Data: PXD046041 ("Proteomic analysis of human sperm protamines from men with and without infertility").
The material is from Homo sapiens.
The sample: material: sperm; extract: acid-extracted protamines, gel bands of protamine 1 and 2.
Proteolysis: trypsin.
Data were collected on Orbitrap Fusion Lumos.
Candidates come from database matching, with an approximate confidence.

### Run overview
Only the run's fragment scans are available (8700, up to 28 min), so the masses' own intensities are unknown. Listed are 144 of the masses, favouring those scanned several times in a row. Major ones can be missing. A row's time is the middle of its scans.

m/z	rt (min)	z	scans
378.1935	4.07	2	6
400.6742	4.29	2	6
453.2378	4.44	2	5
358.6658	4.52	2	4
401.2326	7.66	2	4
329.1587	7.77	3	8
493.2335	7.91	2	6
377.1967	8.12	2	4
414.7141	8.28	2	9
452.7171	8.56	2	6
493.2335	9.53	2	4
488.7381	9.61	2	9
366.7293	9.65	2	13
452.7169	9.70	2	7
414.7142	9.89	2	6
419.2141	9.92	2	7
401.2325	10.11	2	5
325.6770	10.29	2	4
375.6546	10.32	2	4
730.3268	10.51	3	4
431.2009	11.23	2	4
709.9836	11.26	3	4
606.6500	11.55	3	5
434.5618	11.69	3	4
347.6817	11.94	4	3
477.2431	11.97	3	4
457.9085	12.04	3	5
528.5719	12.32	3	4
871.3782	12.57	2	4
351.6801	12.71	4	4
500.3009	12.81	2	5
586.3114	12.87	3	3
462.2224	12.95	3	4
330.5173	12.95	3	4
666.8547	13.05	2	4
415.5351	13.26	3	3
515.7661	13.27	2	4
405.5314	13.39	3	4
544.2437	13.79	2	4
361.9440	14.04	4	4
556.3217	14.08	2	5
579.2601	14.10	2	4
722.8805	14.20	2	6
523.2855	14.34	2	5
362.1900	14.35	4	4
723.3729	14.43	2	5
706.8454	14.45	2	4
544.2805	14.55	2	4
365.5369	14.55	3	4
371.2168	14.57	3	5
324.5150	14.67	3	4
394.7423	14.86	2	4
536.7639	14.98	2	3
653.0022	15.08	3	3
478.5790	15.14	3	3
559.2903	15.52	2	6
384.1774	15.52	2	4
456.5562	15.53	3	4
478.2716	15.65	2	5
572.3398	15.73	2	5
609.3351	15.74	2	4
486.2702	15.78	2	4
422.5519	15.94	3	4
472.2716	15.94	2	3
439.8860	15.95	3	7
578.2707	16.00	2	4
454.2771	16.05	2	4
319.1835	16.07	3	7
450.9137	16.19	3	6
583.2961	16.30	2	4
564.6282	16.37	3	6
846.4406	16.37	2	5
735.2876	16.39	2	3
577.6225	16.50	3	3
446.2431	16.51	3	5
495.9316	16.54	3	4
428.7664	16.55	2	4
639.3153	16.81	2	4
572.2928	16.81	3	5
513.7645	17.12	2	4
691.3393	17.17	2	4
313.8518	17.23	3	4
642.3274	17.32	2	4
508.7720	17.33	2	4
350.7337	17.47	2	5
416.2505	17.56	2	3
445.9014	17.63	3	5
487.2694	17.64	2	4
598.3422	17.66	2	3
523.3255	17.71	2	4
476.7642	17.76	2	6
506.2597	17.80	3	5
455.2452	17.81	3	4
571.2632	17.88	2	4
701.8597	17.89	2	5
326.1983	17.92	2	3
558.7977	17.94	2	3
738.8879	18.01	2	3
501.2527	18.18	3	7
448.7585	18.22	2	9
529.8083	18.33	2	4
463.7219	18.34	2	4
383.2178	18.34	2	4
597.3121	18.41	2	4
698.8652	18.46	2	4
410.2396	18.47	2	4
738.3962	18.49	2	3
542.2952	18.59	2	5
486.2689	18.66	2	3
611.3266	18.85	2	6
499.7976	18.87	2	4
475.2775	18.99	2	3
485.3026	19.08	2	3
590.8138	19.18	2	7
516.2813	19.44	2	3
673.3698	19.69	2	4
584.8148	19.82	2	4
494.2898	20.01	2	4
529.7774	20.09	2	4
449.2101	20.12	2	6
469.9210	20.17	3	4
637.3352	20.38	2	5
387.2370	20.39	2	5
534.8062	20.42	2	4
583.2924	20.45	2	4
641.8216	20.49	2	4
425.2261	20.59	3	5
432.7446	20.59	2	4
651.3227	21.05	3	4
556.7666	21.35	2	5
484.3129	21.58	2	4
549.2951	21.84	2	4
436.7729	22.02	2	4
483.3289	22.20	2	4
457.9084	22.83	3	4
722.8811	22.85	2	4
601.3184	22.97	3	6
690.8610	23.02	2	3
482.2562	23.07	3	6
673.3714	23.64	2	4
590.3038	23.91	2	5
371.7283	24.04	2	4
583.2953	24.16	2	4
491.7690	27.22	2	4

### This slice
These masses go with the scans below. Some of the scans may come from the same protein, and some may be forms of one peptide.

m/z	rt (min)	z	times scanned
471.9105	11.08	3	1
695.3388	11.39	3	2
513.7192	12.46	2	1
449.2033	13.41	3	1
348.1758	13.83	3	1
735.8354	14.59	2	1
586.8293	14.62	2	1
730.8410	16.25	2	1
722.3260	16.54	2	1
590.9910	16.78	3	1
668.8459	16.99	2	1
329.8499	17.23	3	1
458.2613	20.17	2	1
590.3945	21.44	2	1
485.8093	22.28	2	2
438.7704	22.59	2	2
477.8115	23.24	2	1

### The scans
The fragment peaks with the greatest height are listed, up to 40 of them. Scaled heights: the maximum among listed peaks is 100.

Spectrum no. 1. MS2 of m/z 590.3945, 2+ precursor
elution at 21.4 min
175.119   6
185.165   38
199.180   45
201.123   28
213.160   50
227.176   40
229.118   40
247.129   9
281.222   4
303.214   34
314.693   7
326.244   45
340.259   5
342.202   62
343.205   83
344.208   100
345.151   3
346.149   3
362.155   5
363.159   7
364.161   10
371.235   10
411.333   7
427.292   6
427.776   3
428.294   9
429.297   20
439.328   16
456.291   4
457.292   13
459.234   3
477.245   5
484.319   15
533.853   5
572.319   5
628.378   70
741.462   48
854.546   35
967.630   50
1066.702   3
Peptide candidates:
1. IVLILPLDKR	99%
From: Uncharacterized protein C20orf144 (C20orf144, Q9BQM9)
Marked peaks:
- y5, 628.378
- b2, 213.160
- y8, 967.630
- y6, 741.462
- LI-CO internal, 199.180
- b3, 326.244
- LD internal, 229.118
- LI internal, 227.176
- a2, 185.165
- y7, 854.546
- y2, 303.214
- LD-CO internal, 201.123
- b4, 439.328
- y8²⁺, 484.319
- y6²⁺, 371.235
- y5²⁺, 314.693
- a4, 411.333
- y1, 175.119
- LIL internal, 340.259
- y9²⁺, 533.853
- y9, 1066.702
- y7²⁺, 427.776

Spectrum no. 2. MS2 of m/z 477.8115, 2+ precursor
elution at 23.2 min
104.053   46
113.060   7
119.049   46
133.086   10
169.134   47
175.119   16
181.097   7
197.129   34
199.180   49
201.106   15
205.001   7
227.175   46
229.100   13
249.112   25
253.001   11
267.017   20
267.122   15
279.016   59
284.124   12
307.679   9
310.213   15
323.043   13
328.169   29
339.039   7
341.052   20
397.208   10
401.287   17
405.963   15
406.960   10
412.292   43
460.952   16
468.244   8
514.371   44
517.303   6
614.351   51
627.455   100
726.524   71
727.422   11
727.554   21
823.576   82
Peptide candidates:
1. MPVLLLLR	99%
From: Uncharacterized protein C20orf144 (C20orf144, Q9BQM9)
Marked peaks:
- y5, 627.455
- y7, 823.576
- y6, 726.524
- LL-CO internal, 199.180
- PV-CO internal, 169.134
- imm(M), 104.053
- LL internal, 227.175
- y4, 514.371
- y7²⁺, 412.292
- PV internal, 197.129
- b3, 328.169
- y3, 401.287
- y1, 175.119
- PVL internal, 310.213
- a2, 201.106
- b2, 229.100

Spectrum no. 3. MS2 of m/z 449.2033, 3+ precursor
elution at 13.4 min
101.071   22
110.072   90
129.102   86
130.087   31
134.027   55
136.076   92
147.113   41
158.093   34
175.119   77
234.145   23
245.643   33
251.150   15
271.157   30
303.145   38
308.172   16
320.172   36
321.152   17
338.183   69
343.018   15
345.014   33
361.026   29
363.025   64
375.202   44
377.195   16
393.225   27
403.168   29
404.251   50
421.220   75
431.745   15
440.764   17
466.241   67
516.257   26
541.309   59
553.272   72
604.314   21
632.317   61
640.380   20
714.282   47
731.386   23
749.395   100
Peptide candidates:
1. YRTPNC(+57.02)SQ(+0.98)YR	65%
2. YRTPN(+0.98)C(+57.02)SQYR	25%
From: Serine protease inhibitor Kazal-type 2 (SPINK2, P20155)
Marked peaks, taking the likeliest candidate:
- imm(Y), 136.076
- y1, 175.119
- b3, 421.220
- y2, 338.183
- b5, 632.317
- y5, 714.282
- b2-NH3, 303.145
- b2, 320.172
- y1-NH3, 158.093
- a3, 393.225

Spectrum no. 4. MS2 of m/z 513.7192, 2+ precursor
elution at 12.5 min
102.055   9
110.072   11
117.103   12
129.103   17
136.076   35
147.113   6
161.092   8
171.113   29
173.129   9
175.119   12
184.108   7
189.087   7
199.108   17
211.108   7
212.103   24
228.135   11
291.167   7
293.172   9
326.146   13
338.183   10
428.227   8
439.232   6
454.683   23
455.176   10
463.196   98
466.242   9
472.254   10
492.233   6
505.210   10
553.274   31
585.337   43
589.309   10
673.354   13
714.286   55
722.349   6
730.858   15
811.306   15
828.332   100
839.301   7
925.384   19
Peptide candidates:
1. TPN(+0.98)C(+57.02)SQYR	85%
2. TPNC(+57.02)SQ(+0.98)YR	10%
From: Serine protease inhibitor Kazal-type 2 (SPINK2, P20155)
Marked peaks, taking the likeliest candidate:
- y6, 828.332
- y7²⁺, 463.196
- imm(Y), 136.076
- y4, 553.274
- a2, 171.113
- y7-NH3²⁺, 454.683
- y7, 925.384
- b2, 199.108
- y6-NH3, 811.306
- y1, 175.119
- precursor-NH3²⁺, 505.210
- y2, 338.183
- y3, 466.242

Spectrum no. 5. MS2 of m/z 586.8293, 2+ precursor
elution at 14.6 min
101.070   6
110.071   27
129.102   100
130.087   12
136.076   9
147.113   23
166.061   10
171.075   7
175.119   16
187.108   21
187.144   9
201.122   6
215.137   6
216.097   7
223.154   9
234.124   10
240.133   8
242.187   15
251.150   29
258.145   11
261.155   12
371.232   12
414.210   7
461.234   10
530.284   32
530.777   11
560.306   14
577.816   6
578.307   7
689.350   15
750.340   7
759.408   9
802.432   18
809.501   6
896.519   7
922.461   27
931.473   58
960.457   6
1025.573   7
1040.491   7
Peptide candidates:
1. LKELEVAEGGK	99%
From: Hsp90 co-chaperone Cdc37 (CDC37, Q16543)
Marked peaks:
- y1-H2O, 129.102
- y9, 931.473
- y10²⁺, 530.284
- y1, 147.113
- y2-NH3, 187.108
- y8, 802.432
- y7, 689.350
- b2, 242.187
- y6, 560.306
- y3, 261.155
- y1-NH3, 130.087
- b3, 371.232
- KE internal, 258.145
- y5, 461.234
- KE-H2O internal, 240.133
- precursor-H2O²⁺, 577.816

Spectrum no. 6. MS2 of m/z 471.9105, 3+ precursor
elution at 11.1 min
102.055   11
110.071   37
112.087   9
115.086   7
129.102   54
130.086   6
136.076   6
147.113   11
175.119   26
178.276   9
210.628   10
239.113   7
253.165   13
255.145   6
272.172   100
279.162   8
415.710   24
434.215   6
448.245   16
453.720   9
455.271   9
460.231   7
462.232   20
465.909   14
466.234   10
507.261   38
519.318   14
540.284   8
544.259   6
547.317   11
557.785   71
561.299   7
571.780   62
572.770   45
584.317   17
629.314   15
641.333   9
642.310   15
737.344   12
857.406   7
Peptide candidates:
1. LRGAGEGSEREPR	99%
From: Uncharacterized protein C20orf144 (C20orf144, Q9BQM9)
Marked peaks:
- y2, 272.172
- b11²⁺, 571.780
- y11²⁺, 572.770
- b10²⁺, 507.261
- y1, 175.119
- y7²⁺, 415.710
- b6, 584.317
- y12-NH3²⁺, 642.310
- precursor-H2O³⁺, 465.909
- b2-NH3, 253.165
- imm(E), 102.055
- precursor-NH3³⁺, 466.234
- b7, 641.333
- b5, 455.271
- imm(R-NH3), 112.087
- y4²⁺, 279.162
- y4-NH3, 540.284
- b9, 857.406
- y12³⁺, 434.215
- y10²⁺, 544.259
- y2-NH3, 255.145

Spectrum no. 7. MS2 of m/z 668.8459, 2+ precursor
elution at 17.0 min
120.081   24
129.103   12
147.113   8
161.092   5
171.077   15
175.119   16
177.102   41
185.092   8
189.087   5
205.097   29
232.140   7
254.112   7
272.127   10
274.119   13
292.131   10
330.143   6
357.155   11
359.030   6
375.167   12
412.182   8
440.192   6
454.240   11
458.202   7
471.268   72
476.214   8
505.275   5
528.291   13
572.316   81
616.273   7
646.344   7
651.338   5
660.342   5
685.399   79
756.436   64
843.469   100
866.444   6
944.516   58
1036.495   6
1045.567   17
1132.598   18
Peptide candidates:
1. GFSTTSAITPAAGR	99%
From: Keratin, type II cytoskeletal 75 (KRT75, O95678) (or a close relative), a common contaminant
Marked peaks:
- y9, 843.469
- y6, 572.316
- y7, 685.399
- y5, 471.268
- y8, 756.436
- y10, 944.516
- a2, 177.102
- b2, 205.097
- imm(F), 120.081
- y12, 1132.598
- y11, 1045.567
- y1, 175.119
- ST-H2O internal, 171.077
- b3-H2O, 274.119
- b4-H2O, 375.167
- y5-NH3, 454.240
- b3, 292.131
- b5-H2O, 476.214
- y2, 232.140
- ST internal, 189.087
- ST-CO internal, 161.092

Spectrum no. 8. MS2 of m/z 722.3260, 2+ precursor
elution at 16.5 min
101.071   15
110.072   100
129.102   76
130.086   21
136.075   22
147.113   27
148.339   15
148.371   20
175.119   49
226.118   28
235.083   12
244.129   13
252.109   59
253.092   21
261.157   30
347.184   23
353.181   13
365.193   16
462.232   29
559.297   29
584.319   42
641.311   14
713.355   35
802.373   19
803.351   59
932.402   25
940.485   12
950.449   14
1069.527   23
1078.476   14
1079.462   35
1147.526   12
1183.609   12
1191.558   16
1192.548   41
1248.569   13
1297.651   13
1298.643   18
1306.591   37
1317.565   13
Peptide candidates:
1. HNLFEPEDTGQ(+0.98)R	95%
From: Kallikrein-2 (KLK2, P20151)
Marked peaks:
- imm(H), 110.072
- b2, 252.109
- y7, 803.351
- y1, 175.119
- y10, 1192.548
- y11, 1306.591
- y9, 1079.462
- y4, 462.232
- y8, 932.402
- b3-H2O, 347.184
- b3, 365.193
- b5, 641.311
- b2-NH3, 235.083

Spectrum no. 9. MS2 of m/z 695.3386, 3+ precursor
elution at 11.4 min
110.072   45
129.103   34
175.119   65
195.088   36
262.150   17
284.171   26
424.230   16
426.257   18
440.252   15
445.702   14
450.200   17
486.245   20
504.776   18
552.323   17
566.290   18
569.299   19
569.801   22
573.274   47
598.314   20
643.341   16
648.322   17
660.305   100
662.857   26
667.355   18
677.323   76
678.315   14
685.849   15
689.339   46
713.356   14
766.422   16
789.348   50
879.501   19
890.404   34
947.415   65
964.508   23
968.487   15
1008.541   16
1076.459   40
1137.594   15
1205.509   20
Peptide candidates:
1. KGTHKDVLEEGTESSSHSR	99%
From: Dickkopf-like protein 1 (DKKL1, Q9UK85)
Marked peaks:
- y6, 660.305
- y9, 947.415
- y1, 175.119
- y7, 789.348
- y5, 573.274
- precursor-H2O³⁺, 689.339
- imm(H), 110.072
- y10, 1076.459
- y8, 890.404
- b10²⁺ 13C, 569.801
- y4, 486.245
- y11, 1205.509
- b8, 879.501
- b10²⁺, 569.299
- b6, 667.355
- b9²⁺, 504.776
- b5, 552.323
- b12²⁺, 648.322
- y2, 262.150
- b9, 1008.541
- b7, 766.422
- b4, 424.230
- b10, 1137.594
- b8²⁺, 440.252
- y8²⁺, 445.702

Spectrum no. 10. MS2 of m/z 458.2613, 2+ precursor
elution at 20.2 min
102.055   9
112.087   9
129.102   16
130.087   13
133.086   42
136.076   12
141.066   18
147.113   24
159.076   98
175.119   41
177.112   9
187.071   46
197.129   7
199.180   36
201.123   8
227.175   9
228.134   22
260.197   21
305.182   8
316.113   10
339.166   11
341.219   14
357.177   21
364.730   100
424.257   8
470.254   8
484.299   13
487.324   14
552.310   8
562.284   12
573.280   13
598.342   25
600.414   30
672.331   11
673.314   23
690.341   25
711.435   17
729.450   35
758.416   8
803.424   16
Peptide candidates:
1. DAELNILK	99%
From: Very large A-kinase anchor protein (CRYBG3, Q68DQ2)
Marked peaks:
- a2, 159.076
- b2, 187.071
- y6, 729.450
- y5, 600.414
- y1, 147.113
- y2, 260.197
- ELN internal, 357.177
- y6-H2O, 711.435
- y1-H2O, 129.102
- y4, 487.324
- LNI internal, 341.219
- y1-NH3, 130.087
- ELN-H2O internal, 339.166
- b3, 316.113
- imm(E), 102.055

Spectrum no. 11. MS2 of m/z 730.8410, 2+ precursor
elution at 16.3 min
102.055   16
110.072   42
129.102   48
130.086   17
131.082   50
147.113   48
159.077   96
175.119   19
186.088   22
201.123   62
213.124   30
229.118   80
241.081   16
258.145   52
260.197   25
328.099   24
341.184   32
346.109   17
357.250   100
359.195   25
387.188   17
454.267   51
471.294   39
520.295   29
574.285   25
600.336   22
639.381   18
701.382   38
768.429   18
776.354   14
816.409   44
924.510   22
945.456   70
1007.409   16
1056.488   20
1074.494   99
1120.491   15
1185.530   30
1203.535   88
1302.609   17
Peptide candidates:
1. SAVEEEDTENPLK	99%
From: Gametocyte-specific factor 1-like (GTSF1L, Q9H1H1)
Marked peaks:
- y3, 357.250
- y9, 1074.494
- b2, 159.077
- y10, 1203.535
- VE internal, 229.118
- y8, 945.456
- VE-CO internal, 201.123
- b3, 258.145
- y4-NH3, 454.267
- a2, 131.082
- y1, 147.113
- y1-H2O, 129.102
- y7, 816.409
- y4, 471.294
- y6, 701.382
- y10-H2O, 1185.530
- y2, 260.197
- a4, 359.195
- y5, 600.336
- y9-H2O, 1056.488
- b4, 387.188
- y11, 1302.609
- y1-NH3, 130.086
- imm(E), 102.055

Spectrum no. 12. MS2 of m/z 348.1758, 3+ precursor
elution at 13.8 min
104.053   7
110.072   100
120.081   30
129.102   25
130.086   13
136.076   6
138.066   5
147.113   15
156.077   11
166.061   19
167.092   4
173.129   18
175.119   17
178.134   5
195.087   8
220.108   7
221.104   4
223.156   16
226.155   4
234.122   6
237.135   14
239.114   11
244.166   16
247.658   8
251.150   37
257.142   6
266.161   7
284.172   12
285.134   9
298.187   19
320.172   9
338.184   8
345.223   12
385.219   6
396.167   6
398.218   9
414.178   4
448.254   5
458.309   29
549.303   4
Peptide candidates:
1. LHFEMTHK	99%
From: A-kinase anchor protein 3 (AKAP3, O75969)
Marked peaks:
- imm(H), 110.072
- b2, 251.150
- imm(F), 120.081
- y1-H2O, 129.102
- a2, 223.156
- y1, 147.113
- y1-NH3, 130.086
- y2, 284.172
- TH internal, 239.114
- HF internal, 285.134
- b3, 398.218
- imm(M), 104.053
- y2-H2O, 266.161
- y3, 385.219
- HFE-H2O internal, 396.167
- HFE internal, 414.178
- TH-H2O internal, 221.104

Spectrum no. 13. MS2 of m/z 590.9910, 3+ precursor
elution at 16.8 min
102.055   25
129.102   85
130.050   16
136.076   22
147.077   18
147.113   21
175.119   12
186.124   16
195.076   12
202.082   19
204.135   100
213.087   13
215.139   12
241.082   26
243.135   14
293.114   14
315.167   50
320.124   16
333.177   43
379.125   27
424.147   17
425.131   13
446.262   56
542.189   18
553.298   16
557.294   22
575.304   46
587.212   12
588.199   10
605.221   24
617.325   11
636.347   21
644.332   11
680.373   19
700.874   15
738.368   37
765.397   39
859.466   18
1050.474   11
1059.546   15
Peptide candidates:
1. LKELEVAEGGKAELER	90%
From: Hsp90 co-chaperone Cdc37 (CDC37, Q16543)
Marked peaks:
- y14²⁺, 765.397
- imm(E), 102.055
- y8, 859.466
- y15³⁺, 553.298
- y13²⁺, 700.874
- y10, 1059.546
- y1, 175.119
- y5, 617.325
- y12²⁺, 644.332

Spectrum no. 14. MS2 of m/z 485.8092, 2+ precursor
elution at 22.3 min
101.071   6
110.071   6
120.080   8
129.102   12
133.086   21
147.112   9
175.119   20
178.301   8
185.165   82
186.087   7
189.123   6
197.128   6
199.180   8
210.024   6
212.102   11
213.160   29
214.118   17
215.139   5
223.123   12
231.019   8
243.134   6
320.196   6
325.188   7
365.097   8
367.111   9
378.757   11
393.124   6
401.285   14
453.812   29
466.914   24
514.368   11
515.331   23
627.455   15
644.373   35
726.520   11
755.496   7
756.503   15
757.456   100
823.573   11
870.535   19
Relative to scan 2, the neutral mass is about 16.00 Da heavier. Shared peaks include scan 2's y1, y3, y4, y5, y6 and y7.
Peptide candidates:
1. M(+15.99)PVLLLLR	90%
From: Uncharacterized protein C20orf144 (C20orf144, Q9BQM9)
Marked peaks:
- precursor-CH4SO²⁺, 453.812
- y1, 175.119
- y5, 627.455
- y3, 401.285
- y4, 514.368
- y6, 726.520
- y7, 823.573

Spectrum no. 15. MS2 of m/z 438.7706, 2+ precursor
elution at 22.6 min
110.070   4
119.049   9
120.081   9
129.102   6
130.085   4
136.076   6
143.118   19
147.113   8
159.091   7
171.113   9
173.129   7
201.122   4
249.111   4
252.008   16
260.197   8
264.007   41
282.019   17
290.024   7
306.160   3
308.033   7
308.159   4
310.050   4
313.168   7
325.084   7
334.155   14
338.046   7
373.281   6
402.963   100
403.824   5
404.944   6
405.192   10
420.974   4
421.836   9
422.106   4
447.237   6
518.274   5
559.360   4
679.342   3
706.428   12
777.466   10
Peptide candidates:
1. VAFWIIK	99%
From: Dickkopf-like protein 1 (DKKL1, Q9UK85)
Marked peaks:
- a2, 143.118
- y5, 706.428
- AFW internal, 405.192
- y6, 777.466
- imm(F), 120.081
- b2, 171.113
- y2, 260.197
- y1, 147.113
- imm(W), 159.091
- y3, 373.281
- y1-H2O, 129.102
- FWI internal, 447.237
- AFWI internal, 518.274
- y4, 559.360
- y1-NH3, 130.085

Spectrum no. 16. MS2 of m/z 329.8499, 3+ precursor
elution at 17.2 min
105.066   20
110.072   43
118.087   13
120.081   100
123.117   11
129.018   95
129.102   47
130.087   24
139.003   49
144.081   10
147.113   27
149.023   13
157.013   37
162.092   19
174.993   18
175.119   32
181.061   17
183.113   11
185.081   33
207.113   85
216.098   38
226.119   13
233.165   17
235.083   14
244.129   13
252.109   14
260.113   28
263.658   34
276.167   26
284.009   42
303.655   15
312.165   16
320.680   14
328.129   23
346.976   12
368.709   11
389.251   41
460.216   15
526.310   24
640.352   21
Peptide candidates:
1. SFLNHLTR	99%
From: Uncharacterized protein C20orf144 (C20orf144, Q9BQM9)
Marked peaks:
- imm(F), 120.081
- a2, 207.113
- imm(H), 110.072
- y3, 389.251
- y4²⁺, 263.658
- y1, 175.119
- y2, 276.167
- y4, 526.310
- y5, 640.352
- y5-NH3²⁺, 312.165
- y5²⁺, 320.680
- y6-NH3²⁺, 368.709

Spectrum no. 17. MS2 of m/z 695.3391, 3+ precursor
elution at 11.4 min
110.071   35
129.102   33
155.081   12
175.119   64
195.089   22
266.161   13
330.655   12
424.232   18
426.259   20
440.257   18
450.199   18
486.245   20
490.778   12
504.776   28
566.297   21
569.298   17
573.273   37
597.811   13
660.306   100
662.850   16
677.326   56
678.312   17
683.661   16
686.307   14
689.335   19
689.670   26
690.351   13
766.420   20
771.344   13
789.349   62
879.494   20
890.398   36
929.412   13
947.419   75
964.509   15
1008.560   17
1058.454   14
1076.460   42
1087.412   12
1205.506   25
Same precursor as scan 9 and at about the same time. The peaks in common include that scan's y4, y5, y6, y7, y8, y9, y10 and y11.
Peptide candidates:
1. KGTHKDVLEEGTESSSHSR	99%
From: Dickkopf-like protein 1 (DKKL1, Q9UK85)
Marked peaks:
- y6, 660.306
- y9, 947.419
- y1, 175.119
- y7, 789.349
- y10, 1076.460
- y5, 573.273
- y8, 890.398
- imm(H), 110.071
- b9²⁺, 504.776
- precursor-NH3³⁺, 689.670
- y11, 1205.506
- y4, 486.245
- b7, 766.420
- precursor-H2O³⁺, 689.335
- b4, 424.232
- b8²⁺, 440.257
- b10²⁺, 569.298
- y10-H2O, 1058.454
- HK internal, 266.161
- y9-H2O, 929.412
- b11²⁺, 597.811
- y7-H2O, 771.344
- y6²⁺, 330.655

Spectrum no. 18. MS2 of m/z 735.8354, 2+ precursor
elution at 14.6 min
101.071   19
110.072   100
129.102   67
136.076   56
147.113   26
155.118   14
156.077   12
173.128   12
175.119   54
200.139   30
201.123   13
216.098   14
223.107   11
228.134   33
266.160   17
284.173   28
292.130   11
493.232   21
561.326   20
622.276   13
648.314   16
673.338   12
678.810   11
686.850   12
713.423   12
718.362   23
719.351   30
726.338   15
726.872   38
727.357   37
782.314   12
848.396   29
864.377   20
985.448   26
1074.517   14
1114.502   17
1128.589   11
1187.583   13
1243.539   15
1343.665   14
Peptide candidates:
1. NLEEHEAVC(+57.02)VN(+0.98)R	98%
From: Gametocyte-specific factor 1-like (GTSF1L, Q9H1H1)
Marked peaks:
- imm(H), 110.072
- y1, 175.119
- b2, 228.134
- a2, 200.139
- y6, 719.351
- y7, 848.396
- y8, 985.448
- y8²⁺, 493.232
- y9, 1114.502
- y5, 648.314
- y10, 1243.539
- y10²⁺, 622.276
- y11²⁺, 678.810

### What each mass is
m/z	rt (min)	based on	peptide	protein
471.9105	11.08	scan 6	LRGAGEGSEREPR	C20orf144
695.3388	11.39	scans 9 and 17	KGTHKDVLEEGTESSSHSR	DKKL1
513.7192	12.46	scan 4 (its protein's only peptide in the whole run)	TPN(+0.98)C(+57.02)SQYR (site uncertain)	SPINK2 (rests on one peptide)
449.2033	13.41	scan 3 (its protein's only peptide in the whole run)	YRTPNC(+57.02)SQ(+0.98)YR (site uncertain)	SPINK2 (rests on one peptide)
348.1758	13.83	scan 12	LHFEMTHK	AKAP3
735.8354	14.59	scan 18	NLEEHEAVC(+57.02)VN(+0.98)R	GTSF1L
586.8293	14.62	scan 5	LKELEVAEGGK	CDC37
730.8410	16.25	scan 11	SAVEEEDTENPLK	GTSF1L
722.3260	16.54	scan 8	HNLFEPEDTGQ(+0.98)R	KLK2
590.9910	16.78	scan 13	LKELEVAEGGKAELER	CDC37
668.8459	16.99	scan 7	GFSTTSAITPAAGR	KRT75 (or a close relative), a contaminant
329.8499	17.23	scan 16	SFLNHLTR	C20orf144
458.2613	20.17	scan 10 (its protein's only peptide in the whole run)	DAELNILK	CRYBG3 (rests on one peptide)
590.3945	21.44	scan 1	IVLILPLDKR	C20orf144
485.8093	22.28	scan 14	M(+15.99)PVLLLLR	C20orf144
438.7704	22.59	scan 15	VAFWIIK	DKKL1
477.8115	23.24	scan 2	MPVLLLLR	C20orf144

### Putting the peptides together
- Scans 1, 2, 6, 14 and 16: 4 peptides of Uncharacterized protein C20orf144 (C20orf144, Q9BQM9). These scans cover residues 31-38, 45-54 and 80-100 of its 153 residues.
- Scans 3 and 4: 2 peptides of Serine protease inhibitor Kazal-type 2 (SPINK2, P20155). These scans cover residues 31-40 of its 84 residues.
- Scans 5 and 13: 2 peptides of Hsp90 co-chaperone Cdc37 (CDC37, Q16543). These scans cover residues 68-83 of its 378 residues.
- Scans 9, 15 and 17: 2 peptides of Dickkopf-like protein 1 (DKKL1, Q9UK85). These scans cover residues 167-173 and 206-224 of its 242 residues.
- Scans 11 and 18: 2 peptides of Gametocyte-specific factor 1-like (GTSF1L, Q9H1H1). These scans cover residues 55-79 of its 148 residues.